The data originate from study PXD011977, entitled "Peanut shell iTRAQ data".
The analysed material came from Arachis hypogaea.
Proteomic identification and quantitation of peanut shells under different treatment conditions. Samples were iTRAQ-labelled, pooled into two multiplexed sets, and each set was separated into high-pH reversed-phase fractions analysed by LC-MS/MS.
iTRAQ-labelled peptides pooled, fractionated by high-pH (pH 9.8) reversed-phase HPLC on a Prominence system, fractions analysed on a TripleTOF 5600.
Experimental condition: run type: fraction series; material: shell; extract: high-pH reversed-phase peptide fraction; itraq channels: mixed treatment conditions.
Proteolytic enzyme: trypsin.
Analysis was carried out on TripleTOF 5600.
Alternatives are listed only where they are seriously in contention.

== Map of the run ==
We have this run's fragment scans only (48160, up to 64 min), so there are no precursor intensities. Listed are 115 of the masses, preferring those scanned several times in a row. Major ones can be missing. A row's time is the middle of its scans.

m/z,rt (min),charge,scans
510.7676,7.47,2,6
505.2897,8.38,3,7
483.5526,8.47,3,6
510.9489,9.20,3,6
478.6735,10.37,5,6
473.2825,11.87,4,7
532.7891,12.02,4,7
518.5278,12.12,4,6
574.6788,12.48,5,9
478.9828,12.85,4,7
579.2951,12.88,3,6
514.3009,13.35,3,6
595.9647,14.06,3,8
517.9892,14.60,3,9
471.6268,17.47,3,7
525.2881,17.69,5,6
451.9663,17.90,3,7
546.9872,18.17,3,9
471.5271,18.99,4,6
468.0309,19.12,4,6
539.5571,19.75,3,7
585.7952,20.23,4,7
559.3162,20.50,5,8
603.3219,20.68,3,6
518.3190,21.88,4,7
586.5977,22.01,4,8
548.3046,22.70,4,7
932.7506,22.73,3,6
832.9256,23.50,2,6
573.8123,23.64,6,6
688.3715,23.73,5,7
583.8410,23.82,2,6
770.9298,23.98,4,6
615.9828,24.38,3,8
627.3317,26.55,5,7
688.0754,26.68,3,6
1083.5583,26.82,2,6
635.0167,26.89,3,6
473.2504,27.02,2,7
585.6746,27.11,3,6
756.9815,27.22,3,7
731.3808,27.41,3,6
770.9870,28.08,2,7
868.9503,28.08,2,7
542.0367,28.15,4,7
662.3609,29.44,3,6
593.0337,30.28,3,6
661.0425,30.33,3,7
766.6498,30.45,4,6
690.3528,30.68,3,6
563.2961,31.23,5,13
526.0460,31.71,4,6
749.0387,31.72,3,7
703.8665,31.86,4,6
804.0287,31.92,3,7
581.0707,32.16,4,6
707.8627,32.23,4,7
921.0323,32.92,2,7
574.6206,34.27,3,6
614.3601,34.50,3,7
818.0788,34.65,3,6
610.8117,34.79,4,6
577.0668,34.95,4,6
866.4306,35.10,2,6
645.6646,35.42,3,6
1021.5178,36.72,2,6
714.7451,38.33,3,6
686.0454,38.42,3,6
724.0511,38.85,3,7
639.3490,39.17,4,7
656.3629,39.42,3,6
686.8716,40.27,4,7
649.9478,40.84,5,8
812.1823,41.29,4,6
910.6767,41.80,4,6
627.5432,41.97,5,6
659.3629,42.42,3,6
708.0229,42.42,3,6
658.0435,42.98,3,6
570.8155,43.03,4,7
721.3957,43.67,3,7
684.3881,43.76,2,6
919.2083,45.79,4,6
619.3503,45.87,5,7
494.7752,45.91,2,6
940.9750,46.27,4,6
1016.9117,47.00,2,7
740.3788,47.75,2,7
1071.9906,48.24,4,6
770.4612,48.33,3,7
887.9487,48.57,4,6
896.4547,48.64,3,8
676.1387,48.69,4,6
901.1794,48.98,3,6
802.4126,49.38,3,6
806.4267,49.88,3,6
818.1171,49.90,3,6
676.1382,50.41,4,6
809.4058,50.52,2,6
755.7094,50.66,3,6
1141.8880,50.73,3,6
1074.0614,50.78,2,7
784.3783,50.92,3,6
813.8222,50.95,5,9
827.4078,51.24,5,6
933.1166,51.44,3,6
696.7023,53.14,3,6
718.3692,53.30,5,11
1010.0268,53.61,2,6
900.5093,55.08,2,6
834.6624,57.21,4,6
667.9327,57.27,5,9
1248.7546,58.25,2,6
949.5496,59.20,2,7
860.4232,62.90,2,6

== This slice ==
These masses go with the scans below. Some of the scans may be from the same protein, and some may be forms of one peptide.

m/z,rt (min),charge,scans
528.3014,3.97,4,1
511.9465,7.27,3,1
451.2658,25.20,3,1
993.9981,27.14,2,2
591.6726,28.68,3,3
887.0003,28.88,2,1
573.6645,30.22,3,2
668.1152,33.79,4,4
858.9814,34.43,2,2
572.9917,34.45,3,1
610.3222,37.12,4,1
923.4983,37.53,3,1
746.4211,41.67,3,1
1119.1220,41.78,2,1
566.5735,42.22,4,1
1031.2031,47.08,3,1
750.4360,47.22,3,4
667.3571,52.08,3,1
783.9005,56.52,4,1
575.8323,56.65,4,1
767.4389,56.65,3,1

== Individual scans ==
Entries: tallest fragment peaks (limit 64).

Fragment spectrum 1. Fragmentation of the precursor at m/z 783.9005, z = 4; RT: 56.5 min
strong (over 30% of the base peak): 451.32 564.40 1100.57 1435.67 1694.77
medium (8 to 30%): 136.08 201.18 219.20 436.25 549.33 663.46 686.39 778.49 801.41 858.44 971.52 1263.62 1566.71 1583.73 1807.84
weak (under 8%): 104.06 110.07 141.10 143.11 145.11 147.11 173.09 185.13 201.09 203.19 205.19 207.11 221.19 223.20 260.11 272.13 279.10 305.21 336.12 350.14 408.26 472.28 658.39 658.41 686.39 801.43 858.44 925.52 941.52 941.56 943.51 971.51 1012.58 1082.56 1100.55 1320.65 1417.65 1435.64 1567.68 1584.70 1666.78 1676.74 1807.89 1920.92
What it could be:
1) [+304.2054]-MIHN[+0.9840]GIEYGDMQLIAEAYDVLK[+304.2054] - high, 99%
Fragment annotation:
b10: 1435.67
b12: 1694.77
y1: 451.32
b7: 1100.57
y2: 564.40
b1: 436.25
b2: 549.33
immonium Y: 136.08
b13: 1807.84
b11: 1566.71
y4: 778.49
b8: 1263.62
b5: 858.44
y3: 663.46
b6: 971.52
b4: 801.41
a12: 1666.78
b9: 1320.65
y5: 941.56
b10-18: 1417.65
immonium H: 110.07
b3: 686.39
cleaved tag: 305.21
a3: 658.39
y6: 1012.58
internal MQ: 260.11
b7-18: 1082.56
a1: 408.26
b12-18: 1676.74
b14: 1920.92

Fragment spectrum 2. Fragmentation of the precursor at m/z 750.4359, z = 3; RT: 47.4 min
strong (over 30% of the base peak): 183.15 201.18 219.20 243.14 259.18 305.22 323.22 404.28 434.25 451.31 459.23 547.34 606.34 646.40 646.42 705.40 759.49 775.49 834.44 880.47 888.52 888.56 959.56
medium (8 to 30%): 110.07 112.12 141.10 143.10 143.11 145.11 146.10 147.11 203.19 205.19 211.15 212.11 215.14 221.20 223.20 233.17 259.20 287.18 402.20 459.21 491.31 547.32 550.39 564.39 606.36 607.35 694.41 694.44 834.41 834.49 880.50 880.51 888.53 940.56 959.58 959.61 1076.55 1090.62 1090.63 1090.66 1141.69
What it could be:
1) [+304.2054]-EIVLEALSPLGEGSVK[+304.2054] - high, 99%
Fragment annotation:
b2: 547.34
b4: 759.49
y1: 451.31
b1: 434.25
b3: 646.42
y4: 694.44
b6: 959.58
y6: 880.50
y2: 550.39
y8: 1090.63
b5: 888.53

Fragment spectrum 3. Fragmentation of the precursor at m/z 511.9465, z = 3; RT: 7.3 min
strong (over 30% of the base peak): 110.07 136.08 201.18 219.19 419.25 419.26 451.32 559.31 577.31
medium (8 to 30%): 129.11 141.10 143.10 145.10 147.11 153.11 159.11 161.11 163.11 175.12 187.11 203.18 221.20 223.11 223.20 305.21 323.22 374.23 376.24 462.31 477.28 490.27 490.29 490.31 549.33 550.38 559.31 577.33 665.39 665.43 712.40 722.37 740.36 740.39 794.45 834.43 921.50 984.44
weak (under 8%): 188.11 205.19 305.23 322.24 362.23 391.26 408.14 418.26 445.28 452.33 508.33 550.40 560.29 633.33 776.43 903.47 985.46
What it could be:
1) [+304.2054]-NASYEDVK[+304.2054] - high, 99%
Fragment annotation:
y1: 451.32
immonium Y: 136.08
b1: 419.25
b3-18: 559.31
b3: 577.33
b2: 490.29
y2: 550.38
b6: 984.44
b4: 740.39
a2: 462.31
b4-18: 722.37
a3: 549.33
y4: 794.45
a1: 391.26
b3-17: 560.29
y4-18: 776.43
internal YED: 408.14

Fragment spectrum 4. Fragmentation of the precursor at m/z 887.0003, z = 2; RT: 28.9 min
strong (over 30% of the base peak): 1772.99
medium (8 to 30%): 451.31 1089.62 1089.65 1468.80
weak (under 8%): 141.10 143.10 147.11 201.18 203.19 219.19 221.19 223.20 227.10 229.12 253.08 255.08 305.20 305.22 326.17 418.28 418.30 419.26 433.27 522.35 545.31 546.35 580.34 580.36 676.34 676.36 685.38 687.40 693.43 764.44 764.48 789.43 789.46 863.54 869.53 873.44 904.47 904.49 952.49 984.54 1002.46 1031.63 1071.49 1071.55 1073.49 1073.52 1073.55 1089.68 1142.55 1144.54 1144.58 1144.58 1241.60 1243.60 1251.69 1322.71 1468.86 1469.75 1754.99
What it could be:
1) [+304.2054]-GGEGAIYLWAK[+304.2054] - fairly high, 90%
Fragment annotation:
y1: 451.31
b6: 789.43
b7: 952.49
b5: 676.36
y2: 522.35
b10: 1322.71
b9: 1251.69
b2: 419.26

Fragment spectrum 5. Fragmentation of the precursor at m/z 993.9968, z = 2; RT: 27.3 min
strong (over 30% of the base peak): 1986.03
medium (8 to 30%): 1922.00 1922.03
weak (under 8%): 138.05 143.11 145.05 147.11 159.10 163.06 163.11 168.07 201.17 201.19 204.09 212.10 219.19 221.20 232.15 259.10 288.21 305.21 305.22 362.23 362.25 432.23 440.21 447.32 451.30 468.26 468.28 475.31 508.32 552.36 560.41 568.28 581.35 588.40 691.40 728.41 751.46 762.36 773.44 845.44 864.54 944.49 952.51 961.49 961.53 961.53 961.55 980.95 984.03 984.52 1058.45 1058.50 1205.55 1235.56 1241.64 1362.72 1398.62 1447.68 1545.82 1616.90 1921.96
What it could be:
1) [+304.2054]-GLLYLGM[+15.9949]GVSGGEEGAR at M+1 - medium, 70%
2) something unlisted - very low, 30%
Fragment annotation:
b3: 588.40
b2: 475.31
b5: 864.54
b1: 362.23
b4: 751.46
y14: 1398.62
a2: 447.32
y13: 1235.56
a3: 560.41

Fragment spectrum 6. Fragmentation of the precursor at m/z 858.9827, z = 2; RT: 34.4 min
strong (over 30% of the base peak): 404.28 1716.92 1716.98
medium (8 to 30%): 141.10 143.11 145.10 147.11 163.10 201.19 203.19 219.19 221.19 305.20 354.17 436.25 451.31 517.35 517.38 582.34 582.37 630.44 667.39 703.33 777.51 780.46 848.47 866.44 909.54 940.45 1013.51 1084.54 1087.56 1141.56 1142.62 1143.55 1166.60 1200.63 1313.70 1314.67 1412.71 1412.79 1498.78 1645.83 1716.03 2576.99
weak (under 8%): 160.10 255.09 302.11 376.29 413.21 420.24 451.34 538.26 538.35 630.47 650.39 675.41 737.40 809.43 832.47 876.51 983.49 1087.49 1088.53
What it could be:
1) [+304.2054]-VLLFGGEDMK[+304.2054] - fairly high, 90%
Fragment annotation:
p: 1716.98
b1: 404.28
y1: 451.31
y5-17: 866.44
b3: 630.44
b2: 517.35
y6: 940.45
b4: 777.51
y8: 1200.63
y9: 1313.70
a1: 376.29

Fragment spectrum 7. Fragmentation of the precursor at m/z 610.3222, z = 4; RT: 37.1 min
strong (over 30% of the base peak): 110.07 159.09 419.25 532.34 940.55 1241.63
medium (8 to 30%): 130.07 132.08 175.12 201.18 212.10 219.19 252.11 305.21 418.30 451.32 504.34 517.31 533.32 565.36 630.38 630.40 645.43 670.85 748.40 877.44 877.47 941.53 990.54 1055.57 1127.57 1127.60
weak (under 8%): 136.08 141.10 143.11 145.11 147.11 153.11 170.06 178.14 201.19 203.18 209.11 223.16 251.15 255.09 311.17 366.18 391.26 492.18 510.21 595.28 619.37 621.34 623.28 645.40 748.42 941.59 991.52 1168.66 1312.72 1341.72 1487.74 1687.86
What it could be:
1) [+304.2054]-LSNEELHNVFAEWNK[+304.2054] - high, 98%
Fragment annotation:
immonium H: 110.07
immonium W: 159.09
b8: 1241.63
y1: 451.32
b5: 877.44
b6: 990.54
y2: 565.36
b1: 418.30
b9(2+): 670.85
cleaved tag: 305.21
b7: 1127.60
b3: 619.37
b4: 748.42
b12: 1687.86
b10: 1487.74

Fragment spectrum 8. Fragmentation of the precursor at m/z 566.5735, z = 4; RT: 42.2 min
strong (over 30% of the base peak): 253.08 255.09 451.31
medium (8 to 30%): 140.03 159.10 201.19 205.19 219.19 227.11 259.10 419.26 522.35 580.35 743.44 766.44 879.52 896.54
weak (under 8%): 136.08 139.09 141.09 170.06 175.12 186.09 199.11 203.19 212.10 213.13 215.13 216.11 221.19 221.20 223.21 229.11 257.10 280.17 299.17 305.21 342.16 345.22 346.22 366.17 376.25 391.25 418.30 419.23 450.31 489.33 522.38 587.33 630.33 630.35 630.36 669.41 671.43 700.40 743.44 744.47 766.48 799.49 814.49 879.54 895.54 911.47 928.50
What it could be:
1) [+304.2054]-NPNLANLLVDPEFAK[+304.2054] - high, 99%
Fragment annotation:
y1: 451.31
b1: 419.26
y2: 522.35
b4: 743.44
cleaved tag: 305.21
b6: 928.50
y3: 669.41
a1: 391.25
b6-17: 911.47
b3: 630.35

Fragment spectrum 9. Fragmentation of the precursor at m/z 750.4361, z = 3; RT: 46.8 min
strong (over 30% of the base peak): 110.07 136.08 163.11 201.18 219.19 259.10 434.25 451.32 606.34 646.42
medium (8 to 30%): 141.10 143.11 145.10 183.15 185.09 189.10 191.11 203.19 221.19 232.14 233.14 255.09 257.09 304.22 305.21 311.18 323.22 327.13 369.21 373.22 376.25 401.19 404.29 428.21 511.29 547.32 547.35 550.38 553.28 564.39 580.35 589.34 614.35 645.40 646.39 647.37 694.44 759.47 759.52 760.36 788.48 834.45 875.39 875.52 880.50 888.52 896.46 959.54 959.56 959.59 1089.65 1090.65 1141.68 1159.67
The same precursor as scan 2. Recurring here: that scan's b3, b5, b6, y1, y2, y4, y6 and y8.
What it could be:
1) [+304.2054]-EIVLEALSPLGEGSVK[+304.2054] - high, 99%
Fragment annotation:
y1: 451.32
b3: 646.42
b1: 434.25
b6: 959.56
cleaved tag: 305.21
b5: 888.52
b2: 547.35
y2: 550.38
y6: 880.50
y4: 694.44
y8: 1090.65
internal ALSP: 369.21
b8: 1159.67
y9(2+): 589.34
b8-18: 1141.68

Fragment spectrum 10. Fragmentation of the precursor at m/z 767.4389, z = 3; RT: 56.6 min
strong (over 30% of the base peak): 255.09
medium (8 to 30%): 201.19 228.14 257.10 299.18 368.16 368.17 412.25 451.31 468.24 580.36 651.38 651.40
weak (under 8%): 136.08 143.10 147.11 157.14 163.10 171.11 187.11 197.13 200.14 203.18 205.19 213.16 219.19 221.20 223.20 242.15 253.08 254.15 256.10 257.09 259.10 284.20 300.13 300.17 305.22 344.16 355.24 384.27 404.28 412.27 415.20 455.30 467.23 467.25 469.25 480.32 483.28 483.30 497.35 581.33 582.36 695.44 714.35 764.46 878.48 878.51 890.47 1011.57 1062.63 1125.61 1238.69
What it could be:
1) IGLAGLAVMGQNLALNIAEK[+304.2054] - high, 99%
Fragment annotation:
y3: 651.40
y1: 451.31
y2: 580.36
b5: 412.25
y5: 878.51
b12: 1125.61
internal GQN: 300.13
b2: 171.11
b13: 1238.69
b8: 695.44
y7: 1062.63
b3: 284.20
b11: 1011.57
b4: 355.24

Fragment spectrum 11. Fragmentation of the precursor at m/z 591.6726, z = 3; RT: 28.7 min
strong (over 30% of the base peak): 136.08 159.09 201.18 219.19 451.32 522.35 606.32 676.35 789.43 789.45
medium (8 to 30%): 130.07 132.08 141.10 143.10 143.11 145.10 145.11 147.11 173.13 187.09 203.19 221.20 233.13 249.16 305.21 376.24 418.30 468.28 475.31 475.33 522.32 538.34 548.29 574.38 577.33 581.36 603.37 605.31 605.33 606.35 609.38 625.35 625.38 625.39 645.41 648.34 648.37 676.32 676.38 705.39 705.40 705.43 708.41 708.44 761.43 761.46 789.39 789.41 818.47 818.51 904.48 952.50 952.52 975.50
Same neutral mass as scan 4, in a different charge state and at about the same time. Shared peaks include that scan's b5, b6, b7, y1 and y2.
What it could be:
1) [+304.2054]-GGEGAIYLWAK[+304.2054] - high, 99%
Fragment annotation:
y1: 451.32
immonium Y: 136.08
y2: 522.35
b5: 676.35
immonium W: 159.09
b6: 789.43
b7: 952.50
cleaved tag: 305.21
b4: 605.31
y3: 708.44
b3: 548.29

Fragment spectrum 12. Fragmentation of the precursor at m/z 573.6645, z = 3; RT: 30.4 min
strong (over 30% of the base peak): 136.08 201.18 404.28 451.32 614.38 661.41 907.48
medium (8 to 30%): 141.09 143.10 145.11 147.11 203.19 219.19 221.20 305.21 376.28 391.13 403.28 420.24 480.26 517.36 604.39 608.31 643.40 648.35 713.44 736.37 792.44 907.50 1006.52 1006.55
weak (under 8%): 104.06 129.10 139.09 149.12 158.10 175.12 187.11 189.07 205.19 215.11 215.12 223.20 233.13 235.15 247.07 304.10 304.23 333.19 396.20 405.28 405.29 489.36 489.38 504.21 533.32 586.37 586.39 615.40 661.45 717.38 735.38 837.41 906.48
What it could be:
1) [+304.2054]-VLSGMDVVYK[+304.2054] - high, 99%
Fragment annotation:
b6: 907.48
b1: 404.28
y2: 614.38
y1: 451.32
immonium Y: 136.08
b4: 661.41
b2: 517.36
y3: 713.44
cleaved tag: 305.21
b7: 1006.55
b3: 604.39
a1: 376.28
internal SGMD: 391.13
b4-18: 643.40
internal MD: 247.07
a2: 489.36
b3-18: 586.39

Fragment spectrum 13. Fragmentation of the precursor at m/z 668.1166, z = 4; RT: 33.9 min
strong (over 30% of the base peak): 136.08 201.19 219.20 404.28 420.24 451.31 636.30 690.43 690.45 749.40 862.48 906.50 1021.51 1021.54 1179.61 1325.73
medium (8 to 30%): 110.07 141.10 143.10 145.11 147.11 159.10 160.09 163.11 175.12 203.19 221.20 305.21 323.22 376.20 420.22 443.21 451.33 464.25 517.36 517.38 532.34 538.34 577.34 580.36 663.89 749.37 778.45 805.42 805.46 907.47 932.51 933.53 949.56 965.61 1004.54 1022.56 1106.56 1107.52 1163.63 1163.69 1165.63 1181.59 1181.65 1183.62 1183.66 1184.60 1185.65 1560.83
What it could be:
1) [+304.2054]-VIISAPSADAPM[+15.9949]FVVGVNEK[+304.2054] at M+1 - low, 55%
2) something unlisted - low, 45%
Fragment annotation:
y9-17: 1325.73
b1: 404.28
y1: 451.31
b2: 517.36
y2: 580.36
y6: 949.56

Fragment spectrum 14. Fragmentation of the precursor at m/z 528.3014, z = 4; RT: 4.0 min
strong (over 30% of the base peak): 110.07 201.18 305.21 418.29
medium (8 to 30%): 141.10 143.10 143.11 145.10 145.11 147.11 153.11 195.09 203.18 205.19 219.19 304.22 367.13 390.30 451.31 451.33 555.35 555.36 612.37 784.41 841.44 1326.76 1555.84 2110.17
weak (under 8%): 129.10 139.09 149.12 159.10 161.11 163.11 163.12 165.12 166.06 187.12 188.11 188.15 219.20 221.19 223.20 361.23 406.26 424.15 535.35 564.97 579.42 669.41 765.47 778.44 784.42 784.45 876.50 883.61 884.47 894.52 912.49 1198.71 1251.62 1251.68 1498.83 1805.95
What it could be:
1) [+304.2054]-IHGGDGAEGEK[+304.2054]K[+304.2054] - high, 99%
Fragment annotation:
b1: 418.29
immonium H: 110.07
cleaved tag: 305.21
p: 2110.17
b6: 841.44
a1: 390.30
y1: 451.31
b3: 612.37
y7: 1326.76
y10: 1555.84
b2: 555.36
internal HGGD: 367.13
b7: 912.49
y4(2+): 535.35
y5: 1198.71
y9: 1498.83
b4: 669.41
y10(2+): 778.44
y2: 883.61
y11(3+): 564.97
b5: 784.42

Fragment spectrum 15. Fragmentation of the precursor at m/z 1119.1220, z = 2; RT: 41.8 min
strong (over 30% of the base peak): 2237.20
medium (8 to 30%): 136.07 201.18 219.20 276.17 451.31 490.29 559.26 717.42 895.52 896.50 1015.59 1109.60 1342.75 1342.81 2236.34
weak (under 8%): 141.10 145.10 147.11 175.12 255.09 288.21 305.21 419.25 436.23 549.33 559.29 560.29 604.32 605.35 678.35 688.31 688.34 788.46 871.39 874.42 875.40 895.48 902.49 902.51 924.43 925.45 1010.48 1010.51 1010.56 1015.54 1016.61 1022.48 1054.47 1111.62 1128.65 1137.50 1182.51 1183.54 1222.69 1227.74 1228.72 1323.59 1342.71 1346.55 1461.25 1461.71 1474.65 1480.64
What it could be:
1) [+304.2054]-NANLANLLVDPEFAK[+304.2054] - high, 99%
Fragment annotation:
y5: 895.52
b10: 1342.75
y1: 451.31
y7: 1109.60
b4: 717.42
b7: 1015.59
b2: 490.29
cleaved tag: 305.21
b1: 419.25
b5: 788.46
b9: 1227.74
y6: 1010.56
b8: 1128.65
y8: 1222.69
b6: 902.51

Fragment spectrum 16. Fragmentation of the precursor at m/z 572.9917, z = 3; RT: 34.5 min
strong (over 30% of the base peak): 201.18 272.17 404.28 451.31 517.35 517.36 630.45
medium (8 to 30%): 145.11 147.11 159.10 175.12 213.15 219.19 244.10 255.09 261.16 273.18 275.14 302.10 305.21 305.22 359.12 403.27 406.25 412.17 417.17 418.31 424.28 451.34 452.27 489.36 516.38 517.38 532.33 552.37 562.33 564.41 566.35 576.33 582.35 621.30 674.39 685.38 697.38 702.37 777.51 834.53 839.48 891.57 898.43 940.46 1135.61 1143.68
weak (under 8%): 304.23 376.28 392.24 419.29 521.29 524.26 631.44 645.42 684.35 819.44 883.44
The same neutral mass as scan 6, in a different charge state and at about the same time. The peaks in common include scan 6's b1, b2, b3, b4, y1 and y6.
What it could be:
1) [+304.2054]-VLLFGGEDMK[+304.2054] - high, 99%
Fragment annotation:
y1: 451.31
b3: 630.45
b1: 404.28
b2: 517.36
y3: 697.38
y2: 582.35
cleaved tag: 305.21
b4: 777.51
a2: 489.36
y6: 940.46
b6: 891.57
b8: 1135.61
b5: 834.53
internal GED: 302.10
a1: 376.28
y5: 883.44

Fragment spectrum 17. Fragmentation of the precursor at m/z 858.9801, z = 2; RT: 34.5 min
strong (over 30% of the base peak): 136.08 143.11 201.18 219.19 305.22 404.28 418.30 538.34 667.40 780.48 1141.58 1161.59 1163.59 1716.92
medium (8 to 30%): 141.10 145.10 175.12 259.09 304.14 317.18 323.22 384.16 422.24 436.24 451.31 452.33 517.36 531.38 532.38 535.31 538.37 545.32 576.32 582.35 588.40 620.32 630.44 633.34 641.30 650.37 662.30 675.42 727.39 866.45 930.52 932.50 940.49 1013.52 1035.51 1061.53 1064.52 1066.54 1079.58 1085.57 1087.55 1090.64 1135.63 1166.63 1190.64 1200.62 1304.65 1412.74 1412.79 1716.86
The same precursor as scan 6 and at about the same time. Shared peaks include scan 6's b1, b2, b3 and y8.
What it could be:
1) [+304.2054]-VLLFGGEDMK[+304.2054] - fairly high, 90%
Fragment annotation:
b1: 404.28
b8: 1135.63
b3: 630.44
y6: 940.49
y2: 582.35
y7: 1087.55
y8: 1200.62
b2: 517.36
Further peaks fit a co-eluting peptide: [+304.2054]-MTLSEFAGYTSGGGGALESK[+304.2054]/3 at m/z 857.77, with b6 1013.52, b8 1141.58, y10 1166.63, b9 1304.65

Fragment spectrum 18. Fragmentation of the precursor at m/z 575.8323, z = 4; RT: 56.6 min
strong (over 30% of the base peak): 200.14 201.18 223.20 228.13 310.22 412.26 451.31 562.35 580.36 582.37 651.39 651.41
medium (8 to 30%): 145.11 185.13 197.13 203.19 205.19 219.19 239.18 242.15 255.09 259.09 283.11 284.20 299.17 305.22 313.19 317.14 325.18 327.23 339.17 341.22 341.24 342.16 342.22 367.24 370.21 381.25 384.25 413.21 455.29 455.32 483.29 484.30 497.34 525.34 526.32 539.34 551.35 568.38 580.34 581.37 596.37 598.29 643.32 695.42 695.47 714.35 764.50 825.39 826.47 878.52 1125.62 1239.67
Same neutral mass as scan 10, at another charge and at about the same time. The peaks in common include scan 10's b3, b5, b12, y1, y2 and y5.
What it could be:
1) IGLAGLAVMGQNLALNIAEK[+304.2054] - high, 99%
Fragment annotation:
y1: 451.31
y3: 651.39
b5: 412.26
y2: 580.36
y2-18: 562.35
internal GLA: 242.15
b6: 525.34
b12: 1125.62
b7: 596.37
b3: 284.20
b9: 826.47
y5: 878.52
internal AGLA: 313.19
a7: 568.38
internal GQNL: 413.21

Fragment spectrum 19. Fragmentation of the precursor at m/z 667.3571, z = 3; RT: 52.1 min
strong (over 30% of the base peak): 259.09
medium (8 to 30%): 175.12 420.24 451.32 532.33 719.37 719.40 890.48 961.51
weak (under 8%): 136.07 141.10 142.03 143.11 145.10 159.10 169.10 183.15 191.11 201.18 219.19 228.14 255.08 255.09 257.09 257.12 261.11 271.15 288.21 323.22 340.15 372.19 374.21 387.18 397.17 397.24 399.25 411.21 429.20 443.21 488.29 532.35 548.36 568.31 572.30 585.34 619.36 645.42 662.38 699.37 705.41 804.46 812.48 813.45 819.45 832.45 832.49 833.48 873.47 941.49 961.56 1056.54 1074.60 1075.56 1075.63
What it could be:
1) [+304.2054]-DIEGLINELNPAIER - high, 99%
Fragment annotation:
b1: 420.24
b4: 719.40
y1: 175.12
b3: 662.38
y6: 699.37
b5: 832.49
y8: 941.49
y5-17: 568.31
y5: 585.34
y4: 488.29

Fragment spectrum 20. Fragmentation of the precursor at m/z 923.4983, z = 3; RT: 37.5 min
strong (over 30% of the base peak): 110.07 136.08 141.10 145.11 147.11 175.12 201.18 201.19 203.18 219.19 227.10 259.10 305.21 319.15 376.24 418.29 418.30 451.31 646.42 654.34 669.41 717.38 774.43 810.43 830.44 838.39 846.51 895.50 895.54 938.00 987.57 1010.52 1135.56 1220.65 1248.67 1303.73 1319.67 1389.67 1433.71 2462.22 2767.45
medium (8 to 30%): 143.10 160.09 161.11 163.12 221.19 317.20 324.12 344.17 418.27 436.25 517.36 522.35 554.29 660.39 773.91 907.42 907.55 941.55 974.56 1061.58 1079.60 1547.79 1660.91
Against scan 8, this peptide measures about 505.21 Da heavier. Recurring here: scan 8's y1, y2 and y3. Moved by the same mass: scan 8's b3 to 1135.56 (b7 here), b4 to 1248.67 (b8 here), b6 to 1433.71 (b10 here).
What it could be:
1) [+304.2054]-AYDRNPNLANLLVDPEFAK[+304.2054] - high, 99%
Fragment annotation:
b10: 1433.71
y1: 451.31
y5: 895.50
b10(2+): 717.38
b7: 1135.56
a8: 1220.65
y6: 1010.52
cleaved tag: 305.21
b1: 376.24
b12(2+): 830.44
b4: 810.43
b9: 1319.67
y3: 669.41
b8: 1248.67
b3: 654.34
b11(2+): 773.91
y2: 522.35

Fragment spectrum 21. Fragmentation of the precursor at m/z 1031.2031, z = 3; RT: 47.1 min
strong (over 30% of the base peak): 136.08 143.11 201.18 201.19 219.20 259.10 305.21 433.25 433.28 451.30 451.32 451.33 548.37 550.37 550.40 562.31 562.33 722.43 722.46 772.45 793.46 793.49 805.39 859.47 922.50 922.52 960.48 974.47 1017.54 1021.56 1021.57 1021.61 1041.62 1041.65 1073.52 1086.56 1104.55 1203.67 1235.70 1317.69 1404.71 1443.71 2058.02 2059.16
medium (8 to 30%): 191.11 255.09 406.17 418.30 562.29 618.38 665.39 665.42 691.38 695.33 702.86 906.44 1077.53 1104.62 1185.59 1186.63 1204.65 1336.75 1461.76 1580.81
What it could be:
1) [+304.2054]-QEPISSASVNSGFFTTLVEAGDVK[+304.2054] - high, 99%
Fragment annotation:
y17-17: 2058.02
y4: 722.43
b7: 1017.54
b2: 562.31
y1: 451.32
b4: 772.45
b8-18: 1086.56
y6: 922.52
y5: 793.46
b10: 1317.69
b12-18: 1443.71
y7: 1021.57
internal NSG: 259.10
b9: 1203.67
b11: 1404.71
y2: 550.37
y9: 1235.70
b5: 859.47
y3: 665.42
b9-17: 1186.63
b12: 1461.76
y10: 1336.75

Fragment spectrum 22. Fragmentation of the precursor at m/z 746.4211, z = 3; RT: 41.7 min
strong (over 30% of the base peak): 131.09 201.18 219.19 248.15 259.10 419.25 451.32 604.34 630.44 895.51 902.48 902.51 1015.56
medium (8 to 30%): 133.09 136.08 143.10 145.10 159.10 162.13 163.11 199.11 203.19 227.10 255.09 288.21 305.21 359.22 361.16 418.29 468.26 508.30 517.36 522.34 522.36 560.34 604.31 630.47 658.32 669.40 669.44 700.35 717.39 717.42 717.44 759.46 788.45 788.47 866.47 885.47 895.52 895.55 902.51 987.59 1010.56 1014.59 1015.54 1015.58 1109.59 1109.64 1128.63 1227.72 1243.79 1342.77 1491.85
Same neutral mass as scan 15, in a different charge state and at about the same time. The peaks in common include that scan's b5, b6, b7, b9, b10, y1, y5 and y6.
What it could be:
1) [+304.2054]-NANLANLLVDPEFAK[+304.2054] - high, 99%
Fragment annotation:
y1: 451.32
b1: 419.25
b3: 604.34
b7: 1015.58
b10: 1342.77
cleaved tag: 305.21
b4: 717.42
b5: 788.45
b6-17: 885.47
a7: 987.59
y3: 669.44
y5: 895.52
b9: 1227.72
b6: 902.51
y6: 1010.56
y2: 522.36

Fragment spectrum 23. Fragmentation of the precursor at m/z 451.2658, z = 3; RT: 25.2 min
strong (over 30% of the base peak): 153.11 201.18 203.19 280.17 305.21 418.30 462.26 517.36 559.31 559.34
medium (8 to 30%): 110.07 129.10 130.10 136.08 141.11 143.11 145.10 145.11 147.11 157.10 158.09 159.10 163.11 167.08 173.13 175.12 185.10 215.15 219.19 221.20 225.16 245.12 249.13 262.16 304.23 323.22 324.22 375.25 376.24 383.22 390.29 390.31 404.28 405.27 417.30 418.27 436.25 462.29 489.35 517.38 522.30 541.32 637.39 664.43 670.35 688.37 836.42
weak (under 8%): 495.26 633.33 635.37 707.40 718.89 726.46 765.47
What it could be:
1) [+304.2054]-LVFEPSISR - medium, 80%
2) something unlisted - very low, 20%
Fragment annotation:
b1: 418.30
y5: 559.31
b2: 517.36
y4: 462.26
y5(2+): 280.17
y2-17: 245.12
y1: 175.12
y1-17: 158.09
b3: 664.43
y6: 688.37
y6-18: 670.35

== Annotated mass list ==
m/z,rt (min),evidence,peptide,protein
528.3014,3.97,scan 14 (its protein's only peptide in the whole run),[+304.2054]-IHGGDGAEGEK[+304.2054]K[+304.2054],Uncharacterized protein (A0A445CSM1) (rests on one peptide)
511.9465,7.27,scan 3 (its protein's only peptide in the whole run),[+304.2054]-NASYEDVK[+304.2054],Glyceraldehyde-3-phosphate dehydrogenase (A0A444Y0K0) (rests on one peptide)
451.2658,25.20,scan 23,[+304.2054]-LVFEPSISR (uncertain),"Aminotransferase class I/classII large domain-containing protein (A0A445BQ95), if the peptide is right"
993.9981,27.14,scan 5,[+304.2054]-GLLYLGM[+15.9949]GVSGGEEGAR at M+1 (uncertain),"6-phosphogluconate dehydrogenase, decarboxylating (A0A445DAZ1), if the peptide is right"
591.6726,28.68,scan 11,[+304.2054]-GGEGAIYLWAK[+304.2054],Aminotransferase class I/classII large domain-containing protein (A0A445BQ95)
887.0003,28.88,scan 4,[+304.2054]-GGEGAIYLWAK[+304.2054],Aminotransferase class I/classII large domain-containing protein (A0A445BQ95)
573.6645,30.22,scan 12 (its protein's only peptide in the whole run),[+304.2054]-VLSGMDVVYK[+304.2054],Peptidyl-prolyl cis-trans isomerase (A0A445EW07) (rests on one peptide)
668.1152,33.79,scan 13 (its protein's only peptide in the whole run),[+304.2054]-VIISAPSADAPM[+15.9949]FVVGVNEK[+304.2054] at M+1 (uncertain),"Glyceraldehyde-3-phosphate dehydrogenase (A0A444Y0K0), if the peptide is right (rests on one peptide)"
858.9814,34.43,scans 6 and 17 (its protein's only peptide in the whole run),[+304.2054]-VLLFGGEDMK[+304.2054],Acyl-CoA-binding domain-containing protein (A0A444XRI9) (rests on one peptide)
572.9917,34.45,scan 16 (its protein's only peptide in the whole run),[+304.2054]-VLLFGGEDMK[+304.2054],Acyl-CoA-binding domain-containing protein (A0A444XRI9) (rests on one peptide)
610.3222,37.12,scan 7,[+304.2054]-LSNEELHNVFAEWNK[+304.2054],"6-phosphogluconate dehydrogenase, decarboxylating (A0A445DAZ1)"
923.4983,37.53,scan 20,[+304.2054]-AYDRNPNLANLLVDPEFAK[+304.2054],"6-phosphogluconate dehydrogenase, decarboxylating (A0A445DAZ1)"
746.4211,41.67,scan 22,[+304.2054]-NANLANLLVDPEFAK[+304.2054],"a variant or close relative of 6-phosphogluconate dehydrogenase, decarboxylating (A0A445DAZ1)"
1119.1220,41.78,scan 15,[+304.2054]-NANLANLLVDPEFAK[+304.2054],"a variant or close relative of 6-phosphogluconate dehydrogenase, decarboxylating (A0A445DAZ1)"
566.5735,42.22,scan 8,[+304.2054]-NPNLANLLVDPEFAK[+304.2054],"6-phosphogluconate dehydrogenase, decarboxylating (A0A445DAZ1)"
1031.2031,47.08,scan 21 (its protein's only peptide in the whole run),[+304.2054]-QEPISSASVNSGFFTTLVEAGDVK[+304.2054],Calcineurin-like phosphoesterase domain-containing protein (A0A444YLN6) (rests on one peptide)
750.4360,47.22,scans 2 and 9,[+304.2054]-EIVLEALSPLGEGSVK[+304.2054],Aminotransferase class I/classII large domain-containing protein (A0A445BQ95)
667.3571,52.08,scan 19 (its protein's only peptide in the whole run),[+304.2054]-DIEGLINELNPAIER,Uncharacterized protein (A0A444XEC9) (rests on one peptide)
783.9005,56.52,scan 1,[+304.2054]-MIHN[+0.9840]GIEYGDMQLIAEAYDVLK[+304.2054],"6-phosphogluconate dehydrogenase, decarboxylating (A0A445DAZ1)"
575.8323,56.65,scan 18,IGLAGLAVMGQNLALNIAEK[+304.2054],"a variant or close relative of 6-phosphogluconate dehydrogenase, decarboxylating (A0A445DAZ1)"
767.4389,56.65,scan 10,IGLAGLAVMGQNLALNIAEK[+304.2054],"a variant or close relative of 6-phosphogluconate dehydrogenase, decarboxylating (A0A445DAZ1)"

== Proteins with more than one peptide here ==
- Scans 1, 7, 8, 10, 15, 18, 20 and 22: 6 peptides of 6-phosphogluconate dehydrogenase, decarboxylating (Ahy_A04g017421, A0A445DAZ1) or of its close relatives. Scan 5 may belong here too.
- Scans 2, 4, 9 and 11: 2 peptides of Aminotransferase class I/classII large domain-containing protein (Ahy_A09g046612, A0A445BQ95). These scans cover residues 300-326 of its 398 residues. Scan 23 may belong here too.